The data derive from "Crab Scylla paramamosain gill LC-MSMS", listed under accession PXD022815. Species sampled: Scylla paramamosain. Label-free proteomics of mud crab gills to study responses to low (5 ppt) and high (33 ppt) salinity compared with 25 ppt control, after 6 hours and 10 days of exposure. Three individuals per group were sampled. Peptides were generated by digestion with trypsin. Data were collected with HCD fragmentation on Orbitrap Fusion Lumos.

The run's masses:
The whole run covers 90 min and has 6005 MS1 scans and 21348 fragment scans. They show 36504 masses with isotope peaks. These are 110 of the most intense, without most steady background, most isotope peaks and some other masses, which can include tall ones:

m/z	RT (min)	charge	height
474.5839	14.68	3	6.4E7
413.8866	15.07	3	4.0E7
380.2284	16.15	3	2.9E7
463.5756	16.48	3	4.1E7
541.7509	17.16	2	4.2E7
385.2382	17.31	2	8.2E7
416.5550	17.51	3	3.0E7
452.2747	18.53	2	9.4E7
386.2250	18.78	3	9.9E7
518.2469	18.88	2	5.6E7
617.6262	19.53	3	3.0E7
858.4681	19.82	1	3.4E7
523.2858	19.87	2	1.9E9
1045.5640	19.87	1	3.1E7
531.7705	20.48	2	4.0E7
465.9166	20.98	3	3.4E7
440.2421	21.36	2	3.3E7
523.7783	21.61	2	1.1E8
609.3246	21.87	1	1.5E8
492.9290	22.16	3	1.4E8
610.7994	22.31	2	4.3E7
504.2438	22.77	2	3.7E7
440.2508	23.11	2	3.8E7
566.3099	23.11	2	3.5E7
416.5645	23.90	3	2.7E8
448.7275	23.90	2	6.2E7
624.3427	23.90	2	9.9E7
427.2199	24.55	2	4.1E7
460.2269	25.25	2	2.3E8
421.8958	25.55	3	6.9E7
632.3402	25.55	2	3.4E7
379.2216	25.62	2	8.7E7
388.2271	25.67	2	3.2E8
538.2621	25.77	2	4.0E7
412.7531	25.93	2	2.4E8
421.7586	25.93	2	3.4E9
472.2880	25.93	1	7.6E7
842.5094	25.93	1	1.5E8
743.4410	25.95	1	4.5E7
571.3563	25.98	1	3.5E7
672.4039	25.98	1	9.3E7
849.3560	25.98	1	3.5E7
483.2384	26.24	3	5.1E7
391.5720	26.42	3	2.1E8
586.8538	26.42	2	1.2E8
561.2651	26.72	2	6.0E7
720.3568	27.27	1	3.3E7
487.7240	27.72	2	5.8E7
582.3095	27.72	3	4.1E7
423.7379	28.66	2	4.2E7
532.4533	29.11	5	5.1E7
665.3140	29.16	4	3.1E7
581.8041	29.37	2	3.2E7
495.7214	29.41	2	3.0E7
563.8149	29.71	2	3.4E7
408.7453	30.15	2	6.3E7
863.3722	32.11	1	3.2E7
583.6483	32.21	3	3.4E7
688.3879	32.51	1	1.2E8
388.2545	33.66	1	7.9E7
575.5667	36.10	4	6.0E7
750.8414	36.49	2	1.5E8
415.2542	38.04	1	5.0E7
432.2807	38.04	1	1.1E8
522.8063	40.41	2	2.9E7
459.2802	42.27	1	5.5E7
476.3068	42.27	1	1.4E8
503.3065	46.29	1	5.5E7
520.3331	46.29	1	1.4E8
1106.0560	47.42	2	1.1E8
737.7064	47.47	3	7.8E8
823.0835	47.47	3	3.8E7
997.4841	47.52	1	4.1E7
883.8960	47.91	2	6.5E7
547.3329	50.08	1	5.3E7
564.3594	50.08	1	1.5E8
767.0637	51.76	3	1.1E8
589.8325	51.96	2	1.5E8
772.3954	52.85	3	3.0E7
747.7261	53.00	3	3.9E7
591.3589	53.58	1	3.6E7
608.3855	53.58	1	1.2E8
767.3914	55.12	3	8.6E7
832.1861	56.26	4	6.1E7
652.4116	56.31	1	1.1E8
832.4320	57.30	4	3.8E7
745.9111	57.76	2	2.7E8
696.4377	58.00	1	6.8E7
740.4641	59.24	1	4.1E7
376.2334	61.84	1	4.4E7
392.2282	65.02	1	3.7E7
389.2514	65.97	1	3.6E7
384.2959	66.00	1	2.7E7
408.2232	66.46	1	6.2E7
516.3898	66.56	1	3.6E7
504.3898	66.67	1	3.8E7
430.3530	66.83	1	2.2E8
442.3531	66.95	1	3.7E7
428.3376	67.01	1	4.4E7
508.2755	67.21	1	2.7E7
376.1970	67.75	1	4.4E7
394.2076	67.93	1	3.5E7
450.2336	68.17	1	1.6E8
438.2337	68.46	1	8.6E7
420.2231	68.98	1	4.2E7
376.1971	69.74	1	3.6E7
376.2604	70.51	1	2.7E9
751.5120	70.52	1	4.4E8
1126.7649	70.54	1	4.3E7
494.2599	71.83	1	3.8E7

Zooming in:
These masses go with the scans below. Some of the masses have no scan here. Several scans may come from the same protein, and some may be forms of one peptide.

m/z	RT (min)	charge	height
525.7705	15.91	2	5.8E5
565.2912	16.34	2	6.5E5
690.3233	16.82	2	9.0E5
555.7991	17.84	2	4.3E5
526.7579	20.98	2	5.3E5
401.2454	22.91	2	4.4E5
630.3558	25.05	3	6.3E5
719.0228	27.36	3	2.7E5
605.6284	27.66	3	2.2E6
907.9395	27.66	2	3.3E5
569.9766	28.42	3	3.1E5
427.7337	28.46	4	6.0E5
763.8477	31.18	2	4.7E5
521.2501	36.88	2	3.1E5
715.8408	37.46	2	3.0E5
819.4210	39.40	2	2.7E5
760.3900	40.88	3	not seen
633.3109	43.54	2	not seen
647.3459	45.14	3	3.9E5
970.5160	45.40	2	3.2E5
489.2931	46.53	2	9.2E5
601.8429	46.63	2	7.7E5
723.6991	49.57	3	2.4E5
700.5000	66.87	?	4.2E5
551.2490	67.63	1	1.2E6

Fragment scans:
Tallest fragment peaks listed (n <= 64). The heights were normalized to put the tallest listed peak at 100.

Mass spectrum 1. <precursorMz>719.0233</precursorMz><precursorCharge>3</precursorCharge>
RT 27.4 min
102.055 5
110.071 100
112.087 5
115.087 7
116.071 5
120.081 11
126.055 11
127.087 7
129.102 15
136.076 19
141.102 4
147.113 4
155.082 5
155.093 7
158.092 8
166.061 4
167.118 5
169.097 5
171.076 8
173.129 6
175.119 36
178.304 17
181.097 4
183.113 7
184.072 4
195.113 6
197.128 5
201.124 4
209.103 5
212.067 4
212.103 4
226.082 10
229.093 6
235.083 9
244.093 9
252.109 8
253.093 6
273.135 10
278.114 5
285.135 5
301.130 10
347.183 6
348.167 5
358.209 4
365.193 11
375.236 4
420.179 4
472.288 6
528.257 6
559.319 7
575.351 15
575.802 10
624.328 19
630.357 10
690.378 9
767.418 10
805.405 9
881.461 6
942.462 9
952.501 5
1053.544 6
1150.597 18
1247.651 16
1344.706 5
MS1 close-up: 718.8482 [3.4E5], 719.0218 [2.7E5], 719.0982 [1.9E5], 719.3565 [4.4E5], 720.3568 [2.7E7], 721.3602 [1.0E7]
What each peak is:
y1 +R	175.12
y3 +SI	375.24
y4 +P	472.29
y5 +S	559.32
y6 +A	630.36
y7 +H	767.42
y8 +N	881.46
y9 +A	952.50
y10 +T	1053.54
y11 +P	1150.60
y11(2+)	575.80
y12 +P	1247.65
y12(2+)	624.33
y13 +P	1344.71
b3 +GGN	229.09
y1-NH3	158.09
y3-NH3	358.21
b3-NH3	212.07
internal PP-CO	167.12
internal SI-CO	173.13
internal SI-H2O	183.11
internal PP	195.11
internal SI	201.12
internal HA	209.10
internal NE-H2O	226.08
internal NE	244.09
internal NH	252.11
Imm-E	102.06
Imm-H	110.07
Imm-R-NH3	112.09
Top hit: GGNENELPPPPTANHASPSIR
Confidence: 0.99

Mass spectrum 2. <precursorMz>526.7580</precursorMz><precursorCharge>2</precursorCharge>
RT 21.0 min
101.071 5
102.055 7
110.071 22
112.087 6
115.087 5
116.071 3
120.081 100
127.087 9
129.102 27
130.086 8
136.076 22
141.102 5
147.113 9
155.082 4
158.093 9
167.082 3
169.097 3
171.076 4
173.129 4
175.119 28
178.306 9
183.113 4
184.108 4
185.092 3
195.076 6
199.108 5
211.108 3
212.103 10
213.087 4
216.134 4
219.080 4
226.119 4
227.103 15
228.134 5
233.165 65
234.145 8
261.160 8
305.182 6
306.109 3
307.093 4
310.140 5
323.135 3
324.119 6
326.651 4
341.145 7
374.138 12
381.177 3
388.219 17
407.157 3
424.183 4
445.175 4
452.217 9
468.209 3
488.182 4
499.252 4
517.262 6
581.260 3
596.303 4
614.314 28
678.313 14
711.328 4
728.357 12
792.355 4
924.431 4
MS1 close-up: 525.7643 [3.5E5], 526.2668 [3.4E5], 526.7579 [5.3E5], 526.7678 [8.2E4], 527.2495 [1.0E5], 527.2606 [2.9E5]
What each peak is:
y1 +K	147.11
y2 +S	234.15
y3 +A	305.18
y4 +M(ox)	452.22
y5 +E	581.26
y6 +P	678.31
y7 +N	792.36
b2 +FI	261.16
y1-H2O	129.10
y1-NH3	130.09
y2-H2O	216.13
y4-CH4SO	388.22
y5-CH4SO	517.26
y6-CH4SO	614.31
y7-CH4SO	728.36
a2	233.17
internal NPE-H2O	323.14
internal NPE	341.15
internal PEM(ox)	374.14
internal PEM(ox)A	445.18
internal NPEM(ox)	488.18
Imm-E	102.06
Imm-F	120.08
Top hit: FINPEM(ox)ASK
Confidence: 0.99

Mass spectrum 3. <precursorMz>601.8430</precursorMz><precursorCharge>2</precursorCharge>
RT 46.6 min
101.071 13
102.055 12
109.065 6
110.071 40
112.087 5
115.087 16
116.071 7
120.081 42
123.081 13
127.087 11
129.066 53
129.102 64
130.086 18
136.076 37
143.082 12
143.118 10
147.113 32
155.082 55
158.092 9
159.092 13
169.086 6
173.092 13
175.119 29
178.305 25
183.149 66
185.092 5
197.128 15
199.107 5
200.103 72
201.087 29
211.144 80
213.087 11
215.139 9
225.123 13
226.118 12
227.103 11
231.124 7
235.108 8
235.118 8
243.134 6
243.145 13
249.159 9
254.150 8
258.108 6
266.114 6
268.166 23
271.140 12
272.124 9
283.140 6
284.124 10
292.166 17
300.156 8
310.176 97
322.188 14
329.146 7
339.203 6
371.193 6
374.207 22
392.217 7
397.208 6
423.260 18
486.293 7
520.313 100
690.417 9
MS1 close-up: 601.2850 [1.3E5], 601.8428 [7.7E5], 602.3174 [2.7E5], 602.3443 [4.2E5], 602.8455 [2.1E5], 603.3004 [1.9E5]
What each peak is:
y1 +K	147.11
y2 +Y	310.18
y3 +L	423.26
y4 +P	520.31
y6 +GI	690.42
b2 +AG	129.07
b3 +A	200.10
b4 +A	271.14
y1-H2O	129.10
y1-NH3	130.09
y2-H2O	292.17
a2	101.07
a4	243.15
internal GIP	268.17
internal AAE	272.12
internal ELG	300.16
internal GAAE	329.15
internal AELG	371.19
internal PLY	374.21
Imm-E	102.06
Imm-Y	136.08
Top hit: AGAAELGIPLYK
Confidence: 0.99

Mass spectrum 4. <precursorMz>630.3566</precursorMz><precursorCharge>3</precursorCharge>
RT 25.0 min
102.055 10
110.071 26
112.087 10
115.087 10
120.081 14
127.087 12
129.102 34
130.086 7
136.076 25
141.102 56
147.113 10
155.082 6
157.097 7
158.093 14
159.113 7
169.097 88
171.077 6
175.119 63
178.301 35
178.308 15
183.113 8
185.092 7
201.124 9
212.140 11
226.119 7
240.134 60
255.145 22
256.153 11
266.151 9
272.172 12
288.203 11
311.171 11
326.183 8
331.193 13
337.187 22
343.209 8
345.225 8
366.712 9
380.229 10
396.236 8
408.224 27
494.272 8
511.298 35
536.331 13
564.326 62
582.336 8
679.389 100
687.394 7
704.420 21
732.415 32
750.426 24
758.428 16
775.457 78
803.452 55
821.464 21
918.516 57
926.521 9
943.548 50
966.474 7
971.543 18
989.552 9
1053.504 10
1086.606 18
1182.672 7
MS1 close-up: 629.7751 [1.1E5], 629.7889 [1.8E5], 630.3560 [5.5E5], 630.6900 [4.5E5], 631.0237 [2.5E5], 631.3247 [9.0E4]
What each peak is:
y1 +R	175.12
y2 +P	272.17
y3 +A	343.21
y5 +PA	511.30
y5(2+)	256.15
y6 +A	582.34
y7 +P	679.39
y8 +A	750.43
y9 +A	821.46
y10 +P	918.52
y11 +A	989.55
y12 +P	1086.61
b4	396.24
b6 +PA	564.33
b7(2+) +P	331.19
b8 +A	732.42
b8(2+)	366.71
b9 +A	803.45
b11 +PA	971.54
y1-NH3	158.09
y2-NH3	255.15
y3-NH3	326.18
y5-NH3	494.27
a6	536.33
a8	704.42
a9	775.46
a11	943.55
internal PA-CO	141.10
internal PA	169.10
internal PAA	240.13
internal PAP	266.15
internal AAPA	311.17
internal PAAP	337.19
internal PAAPA	408.22
Imm-R-NH3	112.09
Top hit: RPAAPAPAAPAPAAPAPAAPR
Confidence: 0.99

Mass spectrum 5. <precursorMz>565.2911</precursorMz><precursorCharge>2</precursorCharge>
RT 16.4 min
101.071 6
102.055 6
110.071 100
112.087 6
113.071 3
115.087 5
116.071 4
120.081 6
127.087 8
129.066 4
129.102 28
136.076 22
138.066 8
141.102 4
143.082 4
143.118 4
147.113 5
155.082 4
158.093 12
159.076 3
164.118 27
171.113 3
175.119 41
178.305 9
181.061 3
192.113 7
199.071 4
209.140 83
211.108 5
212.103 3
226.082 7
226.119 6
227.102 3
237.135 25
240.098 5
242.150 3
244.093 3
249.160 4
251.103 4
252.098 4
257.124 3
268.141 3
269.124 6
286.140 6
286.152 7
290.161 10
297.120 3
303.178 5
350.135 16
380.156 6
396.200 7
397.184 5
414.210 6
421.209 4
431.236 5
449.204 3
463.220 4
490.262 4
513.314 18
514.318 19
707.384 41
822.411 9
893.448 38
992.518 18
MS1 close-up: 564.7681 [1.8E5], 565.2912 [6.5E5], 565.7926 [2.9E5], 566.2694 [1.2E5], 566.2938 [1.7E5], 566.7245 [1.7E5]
What each peak is:
y1 +R	175.12
y2 +Q	303.18
y3 +Q	431.24
y5 +YI	707.38
y6 +D	822.41
y7 +A	893.45
y8 +V	992.52
b2 +HV	237.14
b4(2+) +AD	212.10
b7(2+) +YIQ	414.21
y1-NH3	158.09
y2-NH3	286.15
b3-H2O	290.16
a2	209.14
internal VA-CO	143.12
internal VA	171.11
internal IQ	242.15
internal QQ	257.12
internal VAD	286.14
internal ADY	350.14
internal VADY	449.20
internal ADYI	463.22
Imm-Q	101.07
Imm-H	110.07
Imm-R-NH3	112.09
Imm-Y	136.08
Top hit: HVADYIQQR
Confidence: 0.99

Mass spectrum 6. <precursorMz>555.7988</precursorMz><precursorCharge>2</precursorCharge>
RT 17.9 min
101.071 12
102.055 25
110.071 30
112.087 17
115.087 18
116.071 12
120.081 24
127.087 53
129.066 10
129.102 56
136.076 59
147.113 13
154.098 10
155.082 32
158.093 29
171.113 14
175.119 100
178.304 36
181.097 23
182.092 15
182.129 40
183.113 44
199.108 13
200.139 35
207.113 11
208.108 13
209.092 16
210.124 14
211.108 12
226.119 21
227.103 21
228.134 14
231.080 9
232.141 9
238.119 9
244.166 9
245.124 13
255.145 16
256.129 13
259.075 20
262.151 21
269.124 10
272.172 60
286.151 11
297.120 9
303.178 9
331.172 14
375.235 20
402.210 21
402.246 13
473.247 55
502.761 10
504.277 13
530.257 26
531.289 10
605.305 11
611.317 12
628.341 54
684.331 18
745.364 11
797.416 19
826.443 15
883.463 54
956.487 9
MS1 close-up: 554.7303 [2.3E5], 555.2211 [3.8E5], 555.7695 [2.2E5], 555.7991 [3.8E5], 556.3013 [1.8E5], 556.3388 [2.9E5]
What each peak is:
y1 +R	175.12
y2 +Q	303.18
y3 +V	402.25
y4 +E	531.29
y5 +P	628.34
y7 +PT	826.44
y8 +G	883.46
b2 +QV	228.13
y1-NH3	158.09
y2-NH3	286.15
y5-NH3	611.32
b2-H2O	210.12
b2-NH3	211.11
a1	101.07
a2	200.14
internal GPT-H2O	238.12
internal GPT	256.13
Imm-E	102.06
Imm-R-NH3	112.09
Top hit: QVGPTPEVQR
Confidence: 0.99

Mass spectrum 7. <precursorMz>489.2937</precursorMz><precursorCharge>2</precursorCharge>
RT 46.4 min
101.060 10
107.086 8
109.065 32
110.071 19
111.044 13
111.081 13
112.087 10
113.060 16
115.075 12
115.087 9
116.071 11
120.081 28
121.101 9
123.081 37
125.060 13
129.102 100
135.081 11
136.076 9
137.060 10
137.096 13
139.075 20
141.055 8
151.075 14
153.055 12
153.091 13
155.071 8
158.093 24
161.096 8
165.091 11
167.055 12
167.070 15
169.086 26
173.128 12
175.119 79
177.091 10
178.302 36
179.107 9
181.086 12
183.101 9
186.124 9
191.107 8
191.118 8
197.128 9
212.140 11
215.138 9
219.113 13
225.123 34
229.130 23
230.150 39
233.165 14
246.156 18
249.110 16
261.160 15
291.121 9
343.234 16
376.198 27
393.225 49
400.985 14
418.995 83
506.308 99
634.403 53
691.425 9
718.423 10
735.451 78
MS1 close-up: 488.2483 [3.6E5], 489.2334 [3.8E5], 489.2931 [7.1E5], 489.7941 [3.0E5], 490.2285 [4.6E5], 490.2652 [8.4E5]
What each peak is:
y1 +R	175.12
y2 +A	246.16
y3 +F	393.23
y4 +I	506.31
y5 +K	634.40
y6 +T	735.45
y1-NH3	158.09
y2-NH3	229.13
y3-NH3	376.20
y6-NH3	718.42
b2-H2O	225.12
a2	215.14
internal ITK	343.23
Imm-R-NH3	112.09
Imm-F	120.08
Top hit: (ac)-SITKIFAR
Confidence: 0.99

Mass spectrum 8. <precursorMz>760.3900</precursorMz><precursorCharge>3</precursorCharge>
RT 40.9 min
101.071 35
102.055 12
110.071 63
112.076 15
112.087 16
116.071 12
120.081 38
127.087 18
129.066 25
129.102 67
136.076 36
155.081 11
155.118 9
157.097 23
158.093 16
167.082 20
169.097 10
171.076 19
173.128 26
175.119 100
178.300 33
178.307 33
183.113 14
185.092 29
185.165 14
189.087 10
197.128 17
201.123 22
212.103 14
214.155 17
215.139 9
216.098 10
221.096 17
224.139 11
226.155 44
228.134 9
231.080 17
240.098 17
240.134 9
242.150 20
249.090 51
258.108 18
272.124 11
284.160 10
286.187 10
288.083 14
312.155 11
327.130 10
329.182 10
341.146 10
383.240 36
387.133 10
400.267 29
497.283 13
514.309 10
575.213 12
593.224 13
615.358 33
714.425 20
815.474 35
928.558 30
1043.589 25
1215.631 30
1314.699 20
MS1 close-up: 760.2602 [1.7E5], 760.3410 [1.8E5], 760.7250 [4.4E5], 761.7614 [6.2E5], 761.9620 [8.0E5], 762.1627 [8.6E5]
What each peak is:
y1 +R	175.12
y3 +PK	400.27
y4 +N	514.31
y5 +T	615.36
y6 +V	714.43
y7 +T	815.47
y8 +L	928.56
y9 +D	1043.59
y11 +GD	1215.63
y12 +V	1314.70
b2 +M(ox)T	249.09
y1-NH3	158.09
y2-NH3	286.19
y3-NH3	383.24
y4-NH3	497.28
b2-CH4SO	185.09
b2-H2O	231.08
b3-CH4SO	272.12
b6-H2O	593.22
a2	221.10
internal GDD	288.08
internal SIQ	329.18
Imm-Q	101.07
Imm-R-NH3	112.09
Top hit: M(ox)TSSTSIQIVGDDLTVTNPKR
Confidence: 0.99

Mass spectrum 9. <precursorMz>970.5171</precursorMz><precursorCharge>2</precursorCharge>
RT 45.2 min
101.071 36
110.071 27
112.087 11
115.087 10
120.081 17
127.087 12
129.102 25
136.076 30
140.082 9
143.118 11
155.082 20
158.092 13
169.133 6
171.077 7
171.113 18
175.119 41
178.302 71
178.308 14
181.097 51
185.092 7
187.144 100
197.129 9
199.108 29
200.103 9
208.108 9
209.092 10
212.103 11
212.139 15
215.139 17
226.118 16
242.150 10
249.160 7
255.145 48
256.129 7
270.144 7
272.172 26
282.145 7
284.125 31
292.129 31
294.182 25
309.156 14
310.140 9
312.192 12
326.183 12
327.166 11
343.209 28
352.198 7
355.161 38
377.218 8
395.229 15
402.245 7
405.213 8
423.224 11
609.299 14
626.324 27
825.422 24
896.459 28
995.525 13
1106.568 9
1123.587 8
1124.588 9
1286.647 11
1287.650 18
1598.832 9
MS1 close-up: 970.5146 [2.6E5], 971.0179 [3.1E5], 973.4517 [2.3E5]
What each peak is:
y1 +R	175.12
y2 +P	272.17
y3 +A	343.21
y6 +PGE	626.32
y9 +GAA	825.42
y10 +A	896.46
y11 +V	995.53
y12 +Q	1123.59
y13 +Y	1286.65
b2 +TI	215.14
y1-NH3	158.09
y2-NH3	255.15
y3-NH3	326.18
y6-NH3	609.30
y12-NH3	1106.57
b2-H2O	197.13
b4-NH3	423.22
a2	187.14
internal AGA	200.10
internal APG	226.12
internal PGE	284.13
internal PTI-H2O	294.18
internal QPT-H2O	309.16
internal PTI	312.19
internal QPT	327.17
internal APGE	355.16
internal IYQ	405.21
Imm-Q	101.07
Imm-R-NH3	112.09
Imm-Y	136.08
y12 iso1	1124.59
Top hit: TIQPTIYQVAGAAPGEAPR
Confidence: 0.98

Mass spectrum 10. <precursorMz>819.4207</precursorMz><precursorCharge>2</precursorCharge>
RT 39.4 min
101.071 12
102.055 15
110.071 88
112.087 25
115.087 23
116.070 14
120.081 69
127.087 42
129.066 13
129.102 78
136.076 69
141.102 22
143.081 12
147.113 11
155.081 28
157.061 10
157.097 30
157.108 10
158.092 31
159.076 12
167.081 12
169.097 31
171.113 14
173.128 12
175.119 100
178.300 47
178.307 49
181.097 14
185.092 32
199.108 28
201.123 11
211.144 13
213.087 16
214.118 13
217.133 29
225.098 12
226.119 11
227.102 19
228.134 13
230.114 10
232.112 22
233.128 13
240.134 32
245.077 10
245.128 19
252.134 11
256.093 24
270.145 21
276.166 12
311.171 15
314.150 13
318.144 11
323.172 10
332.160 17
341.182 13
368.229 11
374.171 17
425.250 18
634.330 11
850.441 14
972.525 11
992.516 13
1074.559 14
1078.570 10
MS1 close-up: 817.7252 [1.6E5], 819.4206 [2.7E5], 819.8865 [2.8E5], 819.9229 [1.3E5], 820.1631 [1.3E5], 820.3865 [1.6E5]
What each peak is:
y1 +R	175.12
y10	992.52
b2 +TP	199.11
b3 +A	270.15
b4 +A	341.18
y1-H2O	157.11
y1-NH3	158.09
y3-NH3	368.23
y4-NH3	425.25
b2-H2O	181.10
b3-H2O	252.13
b4-H2O	323.17
a2	171.11
internal AAA	214.12
internal AGP	226.12
internal SAA	230.11
internal PAA	240.13
internal PAAA	311.17
Imm-R-NH3	112.09
Imm-Y	136.08
Top hit: TPAAAAYSAAYSAGPLR
Confidence: 0.60

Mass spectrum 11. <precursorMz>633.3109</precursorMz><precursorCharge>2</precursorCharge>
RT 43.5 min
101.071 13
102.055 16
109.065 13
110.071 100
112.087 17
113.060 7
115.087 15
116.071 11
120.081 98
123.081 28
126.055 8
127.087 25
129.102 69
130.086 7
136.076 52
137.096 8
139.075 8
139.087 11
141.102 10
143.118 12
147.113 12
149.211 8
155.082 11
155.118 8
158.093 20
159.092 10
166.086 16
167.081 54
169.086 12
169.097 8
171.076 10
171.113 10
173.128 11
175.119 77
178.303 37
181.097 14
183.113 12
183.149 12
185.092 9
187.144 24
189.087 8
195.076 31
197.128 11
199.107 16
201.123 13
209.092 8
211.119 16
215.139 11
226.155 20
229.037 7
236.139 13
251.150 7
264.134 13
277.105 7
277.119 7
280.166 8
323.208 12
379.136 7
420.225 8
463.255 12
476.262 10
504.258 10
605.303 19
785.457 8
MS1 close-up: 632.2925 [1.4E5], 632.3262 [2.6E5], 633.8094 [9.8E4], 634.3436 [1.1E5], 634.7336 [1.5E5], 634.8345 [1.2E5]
What each peak is: no assignments
Top hit: unassigned

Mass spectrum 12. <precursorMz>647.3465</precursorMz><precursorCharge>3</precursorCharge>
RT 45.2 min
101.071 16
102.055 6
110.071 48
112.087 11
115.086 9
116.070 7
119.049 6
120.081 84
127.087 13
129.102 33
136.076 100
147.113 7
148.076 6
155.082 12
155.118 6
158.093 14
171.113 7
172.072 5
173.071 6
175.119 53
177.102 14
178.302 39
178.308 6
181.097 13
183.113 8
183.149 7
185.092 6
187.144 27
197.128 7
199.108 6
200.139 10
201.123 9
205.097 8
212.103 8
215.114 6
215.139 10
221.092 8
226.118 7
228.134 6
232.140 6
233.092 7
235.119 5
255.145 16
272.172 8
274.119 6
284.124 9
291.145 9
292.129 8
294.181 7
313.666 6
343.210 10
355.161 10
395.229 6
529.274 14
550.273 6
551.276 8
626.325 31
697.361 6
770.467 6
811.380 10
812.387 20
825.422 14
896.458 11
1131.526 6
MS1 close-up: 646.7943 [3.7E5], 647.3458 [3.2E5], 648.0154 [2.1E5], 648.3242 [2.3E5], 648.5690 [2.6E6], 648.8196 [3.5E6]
The same neutral mass as scan 9, in a different charge state and at about the same time. The peaks in common include scan 9's b2, y1, y2, y3, y6, y9 and y10.
What each peak is:
y1 +R	175.12
y2 +P	272.17
y3 +A	343.21
y5 +GE	529.27
y6 +P	626.33
y6(2+)	313.67
y7 +A	697.36
y9 +GA	825.42
y10 +A	896.46
b2 +TI	215.14
y1-NH3	158.09
y2-NH3	255.15
b2-H2O	197.13
a2	187.14
internal APG	226.12
internal VAG	228.13
internal PGE	284.12
internal APGE	355.16
Imm-Q	101.07
Imm-E	102.06
Imm-R-NH3	112.09
Imm-Y	136.08
Top hit: TIQPTIYQVAGAAPGEAPR
Confidence: 0.99

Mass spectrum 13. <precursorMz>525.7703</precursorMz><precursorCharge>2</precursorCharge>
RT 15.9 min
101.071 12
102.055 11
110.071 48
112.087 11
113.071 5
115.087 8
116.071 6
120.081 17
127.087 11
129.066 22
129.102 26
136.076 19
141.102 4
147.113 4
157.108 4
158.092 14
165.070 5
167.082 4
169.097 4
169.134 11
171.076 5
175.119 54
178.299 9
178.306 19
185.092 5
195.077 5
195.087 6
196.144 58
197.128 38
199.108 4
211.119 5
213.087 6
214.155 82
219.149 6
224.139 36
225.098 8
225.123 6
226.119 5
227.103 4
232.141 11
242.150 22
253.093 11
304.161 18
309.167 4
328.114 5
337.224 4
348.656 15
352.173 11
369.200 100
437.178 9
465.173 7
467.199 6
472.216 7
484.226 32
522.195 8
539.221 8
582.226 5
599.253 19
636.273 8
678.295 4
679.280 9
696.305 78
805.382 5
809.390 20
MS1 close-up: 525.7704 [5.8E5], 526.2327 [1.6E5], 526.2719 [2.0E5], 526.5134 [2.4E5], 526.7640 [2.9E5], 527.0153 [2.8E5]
What each peak is:
y1 +R	175.12
y2 +G	232.14
y3 +H	369.20
y4 +D	484.23
y5 +D	599.25
y6 +P	696.31
y6(2+)	348.66
y7 +I	809.39
b2 +QI	242.15
y1-H2O	157.11
y1-NH3	158.09
y3-NH3	352.17
y4-NH3	467.20
y5-NH3	582.23
y6-H2O	678.30
y6-NH3	679.28
b2-H2O	224.14
b2-NH3	225.12
b3-H2O	337.22
a1	101.07
a2	214.16
internal PD-CO	185.09
internal HG	195.09
internal PD	213.09
internal DH-CO	225.10
internal DH	253.09
internal PDD	328.11
internal PDDH	465.17
internal PDDHG	522.20
Imm-H	110.07
Imm-R-NH3	112.09
Top hit: QIIPDDHGR
Confidence: 0.99

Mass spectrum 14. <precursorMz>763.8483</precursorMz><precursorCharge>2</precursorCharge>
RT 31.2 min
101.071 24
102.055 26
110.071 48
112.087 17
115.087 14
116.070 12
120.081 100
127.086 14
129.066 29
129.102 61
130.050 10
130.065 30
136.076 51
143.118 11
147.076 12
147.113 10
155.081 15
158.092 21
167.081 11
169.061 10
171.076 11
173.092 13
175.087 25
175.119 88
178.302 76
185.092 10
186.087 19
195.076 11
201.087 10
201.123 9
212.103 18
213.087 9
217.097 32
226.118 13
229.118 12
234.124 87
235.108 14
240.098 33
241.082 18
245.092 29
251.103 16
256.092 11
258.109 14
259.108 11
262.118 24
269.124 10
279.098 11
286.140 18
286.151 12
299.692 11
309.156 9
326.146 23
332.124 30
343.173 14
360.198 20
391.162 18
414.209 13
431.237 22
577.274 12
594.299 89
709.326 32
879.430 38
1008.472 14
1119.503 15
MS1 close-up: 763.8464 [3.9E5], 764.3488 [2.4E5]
What each peak is:
y1 +R	175.12
y3 +GQ	360.20
y4 +A	431.24
y5 +Y	594.30
y6 +D	709.33
y8 +GI	879.43
y9 +E	1008.47
b2 +NF	262.12
b3 +E	391.16
y1-NH3	158.09
y2-NH3	286.15
y3-NH3	343.17
y4-NH3	414.21
y5-NH3	577.27
y10-NH3	1119.50
b2-NH3	245.09
a2	234.12
internal AG	129.07
internal GQ	186.09
internal ID-CO	201.12
internal ID	229.12
internal YA	235.11
internal EQ-H2O	240.10
internal DY-CO	251.10
internal EQ	258.11
internal DY	279.10
internal GID	286.14
Imm-Q	101.07
Imm-E	102.06
Imm-R-NH3	112.09
Imm-F	120.08
Imm-Y	136.08
Top hit: NFEQEGIDYAGQR
Confidence: 0.99

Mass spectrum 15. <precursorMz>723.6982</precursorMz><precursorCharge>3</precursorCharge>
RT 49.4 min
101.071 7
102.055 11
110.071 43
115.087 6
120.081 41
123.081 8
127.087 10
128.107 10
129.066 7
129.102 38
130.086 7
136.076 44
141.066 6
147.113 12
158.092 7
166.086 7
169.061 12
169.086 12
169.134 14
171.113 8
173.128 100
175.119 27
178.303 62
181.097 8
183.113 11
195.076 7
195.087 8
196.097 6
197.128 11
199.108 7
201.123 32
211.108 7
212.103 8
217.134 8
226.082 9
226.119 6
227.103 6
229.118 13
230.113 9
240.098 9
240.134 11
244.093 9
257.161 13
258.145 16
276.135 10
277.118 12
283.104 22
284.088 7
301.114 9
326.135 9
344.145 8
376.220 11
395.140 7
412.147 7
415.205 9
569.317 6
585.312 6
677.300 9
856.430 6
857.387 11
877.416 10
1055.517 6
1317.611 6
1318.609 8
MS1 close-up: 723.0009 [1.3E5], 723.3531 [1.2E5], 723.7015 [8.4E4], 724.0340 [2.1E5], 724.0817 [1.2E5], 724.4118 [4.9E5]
What each peak is:
y1 +K	147.11
y3 +TQ	376.22
b2 +SI	201.12
b8	877.42
y1-H2O	129.10
y1-NH3	130.09
y2-H2O	257.16
y2-NH3	258.15
b2-H2O	183.11
a2	173.13
internal EVD-H2O	326.14
internal EVD	344.15
internal SRGN	415.21
Imm-Q	101.07
Imm-E	102.06
Imm-F	120.08
Imm-Y	136.08
Top hit: SIFDSRGNPTVEVDLYTQK
Confidence: 0.60

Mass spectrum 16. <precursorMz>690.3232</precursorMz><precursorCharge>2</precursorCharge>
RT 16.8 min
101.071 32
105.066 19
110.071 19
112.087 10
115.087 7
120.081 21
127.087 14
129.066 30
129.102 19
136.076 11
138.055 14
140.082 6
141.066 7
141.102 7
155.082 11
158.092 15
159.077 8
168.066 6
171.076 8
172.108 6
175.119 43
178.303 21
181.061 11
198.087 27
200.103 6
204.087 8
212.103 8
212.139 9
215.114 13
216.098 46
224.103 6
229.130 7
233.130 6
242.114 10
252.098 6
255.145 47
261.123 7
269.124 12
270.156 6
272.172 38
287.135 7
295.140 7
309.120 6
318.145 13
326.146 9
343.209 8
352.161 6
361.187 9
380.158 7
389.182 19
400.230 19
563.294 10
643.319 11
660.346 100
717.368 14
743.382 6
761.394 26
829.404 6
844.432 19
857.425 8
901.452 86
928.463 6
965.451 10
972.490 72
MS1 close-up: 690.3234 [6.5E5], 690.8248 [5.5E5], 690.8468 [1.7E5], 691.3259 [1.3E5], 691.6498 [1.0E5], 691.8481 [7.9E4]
What each peak is:
y1 +R	175.12
y2 +P	272.17
y3 +A	343.21
y4 +G	400.23
y5 +Y	563.29
y6 +P	660.35
y7 +T	761.39
y9 +GM(ox)	965.45
b2 +GA	129.07
b3 +S	216.10
y1-NH3	158.09
y2-NH3	255.15
y6-NH3	643.32
y7-H2O	743.38
y8-CH4SO	844.43
y9-CH4SO	901.45
y10-CH4SO	972.49
b3-H2O	198.09
b4-H2O	326.15
a2	101.07
internal AS-H2O	141.07
internal AS	159.08
internal QA-CO	172.11
internal QA	200.10
internal PY-CO	233.13
internal PY	261.12
internal ASQ-H2O	269.12
internal ASQ	287.14
internal PYG	318.15
internal PYGA	389.18
Imm-R-NH3	112.09
Imm-Y	136.08
Top hit: GASQAGM(ox)TPYGAPR
Confidence: 0.98

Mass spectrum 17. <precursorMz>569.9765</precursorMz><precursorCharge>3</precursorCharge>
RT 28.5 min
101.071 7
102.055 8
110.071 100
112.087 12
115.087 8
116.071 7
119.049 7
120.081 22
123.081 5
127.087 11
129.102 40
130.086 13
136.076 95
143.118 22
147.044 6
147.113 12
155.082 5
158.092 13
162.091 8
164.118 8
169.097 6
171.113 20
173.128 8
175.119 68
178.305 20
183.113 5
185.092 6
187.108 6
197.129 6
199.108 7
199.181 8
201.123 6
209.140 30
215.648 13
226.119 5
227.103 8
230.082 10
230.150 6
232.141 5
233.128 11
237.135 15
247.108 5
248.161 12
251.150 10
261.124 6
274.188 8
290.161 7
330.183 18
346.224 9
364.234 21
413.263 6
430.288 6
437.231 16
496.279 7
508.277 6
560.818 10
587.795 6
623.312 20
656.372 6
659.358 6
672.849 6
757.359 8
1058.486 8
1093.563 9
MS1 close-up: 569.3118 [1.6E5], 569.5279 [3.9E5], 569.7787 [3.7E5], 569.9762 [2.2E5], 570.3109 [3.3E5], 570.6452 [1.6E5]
What each peak is:
y1 +R	175.12
y3 +VR	430.29
y3(2+)	215.65
y5 +ND	659.36
y5(2+)	330.18
y7(2+) +VD	437.23
y10(2+) +VSD	587.80
y11(2+) +A	623.31
y12(2+) +V	672.85
b3 +LLH	364.23
y1-NH3	158.09
y3-NH3	413.26
y6-NH3	757.36
y9-NH3	1058.49
b3-H2O	346.22
a2	199.18
Imm-H	110.07
Imm-R-NH3	112.09
Top hit: LLHVAVSDVDNDVRR
Confidence: 0.99

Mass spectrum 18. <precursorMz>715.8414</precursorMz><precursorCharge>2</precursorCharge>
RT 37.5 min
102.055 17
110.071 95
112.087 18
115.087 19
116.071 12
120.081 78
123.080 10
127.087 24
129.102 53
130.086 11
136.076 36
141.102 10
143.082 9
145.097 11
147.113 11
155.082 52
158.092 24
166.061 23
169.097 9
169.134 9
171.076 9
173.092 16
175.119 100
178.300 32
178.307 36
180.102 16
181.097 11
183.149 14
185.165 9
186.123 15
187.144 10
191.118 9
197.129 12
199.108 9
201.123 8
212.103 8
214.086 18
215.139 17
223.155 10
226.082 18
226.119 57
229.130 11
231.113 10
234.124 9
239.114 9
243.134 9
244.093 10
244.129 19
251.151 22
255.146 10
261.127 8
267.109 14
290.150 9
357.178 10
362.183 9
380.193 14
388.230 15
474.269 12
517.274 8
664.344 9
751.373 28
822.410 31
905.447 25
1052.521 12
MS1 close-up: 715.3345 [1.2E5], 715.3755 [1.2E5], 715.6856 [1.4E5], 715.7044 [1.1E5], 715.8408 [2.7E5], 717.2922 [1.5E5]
What each peak is:
y1 +R	175.12
y4 +AAA	388.23
y5 +E	517.27
y6 +F	664.34
y7 +S	751.37
y8 +A	822.41
b2 +AT	173.09
b3 +A	244.13
y1-NH3	158.09
y2-NH3	229.13
b2-H2O	155.08
b3-H2O	226.12
a2	145.10
Imm-E	102.06
Imm-R-NH3	112.09
Imm-F	120.08
Top hit: ATASFMASFEAAAR
Confidence: 0.45
Lower-ranked matches: ATAAFM(ox)ASFEAAAR, 0.45
More than one sequence is compatible with the scan.

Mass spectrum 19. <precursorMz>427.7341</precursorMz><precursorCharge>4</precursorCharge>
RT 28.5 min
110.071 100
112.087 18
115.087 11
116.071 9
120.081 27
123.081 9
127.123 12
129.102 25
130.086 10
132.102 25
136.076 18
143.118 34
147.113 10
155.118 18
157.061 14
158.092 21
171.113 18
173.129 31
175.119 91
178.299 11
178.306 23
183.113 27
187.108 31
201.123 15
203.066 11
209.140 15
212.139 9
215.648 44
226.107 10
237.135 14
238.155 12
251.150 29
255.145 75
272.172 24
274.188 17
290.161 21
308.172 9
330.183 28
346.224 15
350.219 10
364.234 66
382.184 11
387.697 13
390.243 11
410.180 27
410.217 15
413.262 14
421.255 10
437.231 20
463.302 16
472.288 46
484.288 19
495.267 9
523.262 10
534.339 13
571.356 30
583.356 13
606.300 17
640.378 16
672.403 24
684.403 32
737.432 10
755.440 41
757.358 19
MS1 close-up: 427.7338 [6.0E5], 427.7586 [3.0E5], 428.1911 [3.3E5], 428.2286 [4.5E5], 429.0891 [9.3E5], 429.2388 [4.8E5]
The same neutral mass as scan 17, at another charge and at about the same time. The peaks in common include that scan's b3, y1, y3(2+), y5(2+) and y7(2+).
What each peak is:
y1 +R	175.12
y3(2+) +VR	215.65
y5(2+) +ND	330.18
y6(2+) +D	387.70
y7(2+) +V	437.23
b3 +LLH	364.23
b4 +V	463.30
b5 +A	534.34
y1-NH3	158.09
y3-NH3	413.26
y6-NH3	757.36
b3-H2O	346.22
internal HVA	308.17
internal LHV	350.22
internal LHVA	421.26
Imm-H	110.07
Imm-R-NH3	112.09
Top hit: LLHVAVSDVDNDVRR
Confidence: 0.99

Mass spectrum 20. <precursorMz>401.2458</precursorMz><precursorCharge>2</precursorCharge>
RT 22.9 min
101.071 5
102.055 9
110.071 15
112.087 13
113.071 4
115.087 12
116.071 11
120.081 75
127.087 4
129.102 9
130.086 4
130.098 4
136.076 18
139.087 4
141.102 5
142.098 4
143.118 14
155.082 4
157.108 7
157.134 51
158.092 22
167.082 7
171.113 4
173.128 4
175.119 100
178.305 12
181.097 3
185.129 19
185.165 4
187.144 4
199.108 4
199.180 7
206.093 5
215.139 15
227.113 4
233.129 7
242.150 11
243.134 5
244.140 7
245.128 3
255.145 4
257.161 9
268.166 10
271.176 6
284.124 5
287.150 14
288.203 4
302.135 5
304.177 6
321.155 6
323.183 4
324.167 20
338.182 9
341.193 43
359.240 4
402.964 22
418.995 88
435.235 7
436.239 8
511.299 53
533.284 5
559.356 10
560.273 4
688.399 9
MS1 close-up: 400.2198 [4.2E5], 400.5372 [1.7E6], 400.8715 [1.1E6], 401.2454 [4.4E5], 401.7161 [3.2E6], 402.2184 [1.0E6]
What each peak is:
y1 +R	175.12
y5	559.36
y6 +E	688.40
b2 +IE	243.13
y1-H2O	157.11
y1-NH3	158.09
y2-NH3	257.16
y5-H2O(2+)	271.18
a2	215.14
internal EAT-H2O	284.12
internal EAT	302.14
Imm-E	102.06
Imm-R-NH3	112.09
Top hit: IEATLVR
Confidence: 0.85

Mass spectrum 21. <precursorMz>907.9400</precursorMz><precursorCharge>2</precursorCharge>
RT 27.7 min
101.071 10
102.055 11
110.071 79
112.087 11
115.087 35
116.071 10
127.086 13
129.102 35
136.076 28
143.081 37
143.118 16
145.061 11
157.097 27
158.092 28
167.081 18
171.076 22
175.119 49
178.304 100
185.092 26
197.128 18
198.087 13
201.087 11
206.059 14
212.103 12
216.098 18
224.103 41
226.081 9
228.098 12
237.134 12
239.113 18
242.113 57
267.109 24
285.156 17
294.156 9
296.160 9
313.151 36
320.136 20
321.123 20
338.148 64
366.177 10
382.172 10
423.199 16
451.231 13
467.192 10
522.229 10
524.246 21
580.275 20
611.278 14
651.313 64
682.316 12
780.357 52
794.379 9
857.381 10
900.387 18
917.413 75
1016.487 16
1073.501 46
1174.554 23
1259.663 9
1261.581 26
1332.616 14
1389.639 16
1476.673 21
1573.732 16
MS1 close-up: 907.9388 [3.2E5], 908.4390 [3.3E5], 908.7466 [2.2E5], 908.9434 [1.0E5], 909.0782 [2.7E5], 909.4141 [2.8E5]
What each peak is:
y1 +R	175.12
y2 +M(diox)	338.15
y3 +E	467.19
y4 +L	580.28
y5 +A	651.31
y6 +E	780.36
y7 +H	917.41
y8 +V	1016.49
y9 +G	1073.50
y10 +T	1174.55
y11 +S	1261.58
y12 +A	1332.62
y13 +G	1389.64
y14 +S	1476.67
y15 +P	1573.73
b2 +AA	143.08
y1-NH3	158.09
y2-H2O	320.14
y2-NH3	321.12
y7-NH3	900.39
a2	115.09
internal GV-CO	129.10
internal SG	145.06
internal GV	157.10
internal PS-H2O	167.08
internal PS	185.09
internal VP	197.13
internal SGA-H2O	198.09
internal EA	201.09
internal SGA	216.10
internal PSG-H2O	224.10
internal VH	237.13
internal HE-CO	239.11
internal PSG	242.11
internal HE	267.11
internal GVH	294.16
internal PSGA	313.15
internal VHE	366.18
internal GVHE	423.20
internal HEAL	451.23
Imm-E	102.06
Imm-H	110.07
Imm-R-NH3	112.09
Top hit: AAVPSGASTGVHEALEM(diox)R
Confidence: 0.90

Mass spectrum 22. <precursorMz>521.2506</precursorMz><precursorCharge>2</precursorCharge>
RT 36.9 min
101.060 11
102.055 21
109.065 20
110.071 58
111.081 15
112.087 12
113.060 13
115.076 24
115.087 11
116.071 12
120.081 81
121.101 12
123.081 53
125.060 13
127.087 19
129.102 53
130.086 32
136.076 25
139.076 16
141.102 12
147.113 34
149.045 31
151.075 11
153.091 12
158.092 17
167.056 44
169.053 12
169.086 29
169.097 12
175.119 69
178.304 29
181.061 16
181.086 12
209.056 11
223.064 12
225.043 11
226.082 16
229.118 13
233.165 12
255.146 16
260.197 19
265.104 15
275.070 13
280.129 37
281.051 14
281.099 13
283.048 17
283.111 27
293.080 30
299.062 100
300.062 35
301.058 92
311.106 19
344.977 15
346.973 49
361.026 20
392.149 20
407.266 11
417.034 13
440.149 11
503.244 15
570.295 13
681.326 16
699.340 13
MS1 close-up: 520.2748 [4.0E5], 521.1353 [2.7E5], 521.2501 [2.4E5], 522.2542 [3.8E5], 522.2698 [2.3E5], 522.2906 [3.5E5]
What each peak is:
y1 +K	147.11
y2 +L	260.20
y3 +F	407.27
y4 +M(diox)	570.30
y5 +E	699.34
y1-H2O	129.10
y1-NH3	130.09
y5-H2O	681.33
b2-H2O	226.08
a1	102.06
Imm-F	120.08
Top hit: ENVEM(diox)FLK
Confidence: 0.75

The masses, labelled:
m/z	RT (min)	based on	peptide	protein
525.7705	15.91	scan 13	QIIPDDHGR	Transgelin (A0AAW0USA0)
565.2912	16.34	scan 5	HVADYIQQR	alanine transaminase (A0AAW0TQA2)
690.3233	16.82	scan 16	GASQAGM(ox)TPYGAPR	Transgelin (A0AAW0USA0)
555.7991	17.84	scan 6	QVGPTPEVQR	Uncharacterized protein (A0AAW0TKJ5)
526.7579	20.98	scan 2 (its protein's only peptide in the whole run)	FINPEM(ox)ASK	RRM domain-containing protein (A0AAW0TDN0) (rests on one peptide)
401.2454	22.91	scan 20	IEATLVR	Uncharacterized protein (A0AAW0TKJ5)
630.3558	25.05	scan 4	RPAAPAPAAPAPAAPAPAAPR	Uncharacterized protein (A0AAW0TKJ5)
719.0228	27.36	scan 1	GGNENELPPPPTANHASPSIR	Glycerol kinase 5 (A0AAW0SY08)
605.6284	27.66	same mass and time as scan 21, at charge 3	AAVPSGASTGVHEALEM(diox)R	Enolase (A0AAW0T5Y7)
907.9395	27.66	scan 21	AAVPSGASTGVHEALEM(diox)R	Enolase (A0AAW0T5Y7)
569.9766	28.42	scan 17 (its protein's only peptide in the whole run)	LLHVAVSDVDNDVRR	26S proteasome non-ATPase regulatory subunit 1 (A0AAW0U7H2) (rests on one peptide)
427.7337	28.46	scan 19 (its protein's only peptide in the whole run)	LLHVAVSDVDNDVRR	26S proteasome non-ATPase regulatory subunit 1 (A0AAW0U7H2) (rests on one peptide)
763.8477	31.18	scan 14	NFEQEGIDYAGQR	Glycerol kinase 5 (A0AAW0SY08)
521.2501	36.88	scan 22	ENVEM(diox)FLK (uncertain)	Transgelin (A0AAW0USA0), if the peptide is right
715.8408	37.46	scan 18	ATASFMASFEAAAR (only a guess)	-
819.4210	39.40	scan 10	TPAAAAYSAAYSAGPLR (uncertain)	Uncharacterized protein (A0AAW0TKJ5), if the peptide is right
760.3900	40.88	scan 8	M(ox)TSSTSIQIVGDDLTVTNPKR	Enolase (A0AAW0T5Y7)
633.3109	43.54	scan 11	unknown	-
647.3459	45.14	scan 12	TIQPTIYQVAGAAPGEAPR	Uncharacterized protein (A0AAW0TKJ5)
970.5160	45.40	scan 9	TIQPTIYQVAGAAPGEAPR	Uncharacterized protein (A0AAW0TKJ5)
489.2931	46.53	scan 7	(ac)-SITKIFAR	Enolase (A0AAW0T5Y7)
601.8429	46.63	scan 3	AGAAELGIPLYK	Enolase (A0AAW0T5Y7)
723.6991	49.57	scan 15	SIFDSRGNPTVEVDLYTQK (uncertain)	Enolase (A0AAW0T5Y7), if the peptide is right
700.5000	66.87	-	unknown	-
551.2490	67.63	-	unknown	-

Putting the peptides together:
- Scans 1 and 14: 2 peptides of Glycerol kinase 5 (O3P69_016676, A0AAW0SY08). These scans cover residues 1235-1255 and 1284-1296 of its 1321 residues.
- Scans 3, 7, 8 and 21: 4 peptides of Enolase (O3P69_015261, A0AAW0T5Y7). These scans cover residues 2-9, 33-50, 121-132 and 309-329 of its 486 residues. Scan 15 may belong here too.
- Scans 4, 6, 9, 12 and 20: 4 peptides of Uncharacterized protein (O3P69_020269, A0AAW0TKJ5). These scans cover residues 180-189, 208-214, 334-352 and 647-667 of its 1414 residues. Scan 10 may belong here too.
- Scans 13 and 16: 2 peptides of Transgelin (O3P69_001276, A0AAW0USA0). These scans cover residues 351-373 of its 373 residues. Scan 22 may belong here too.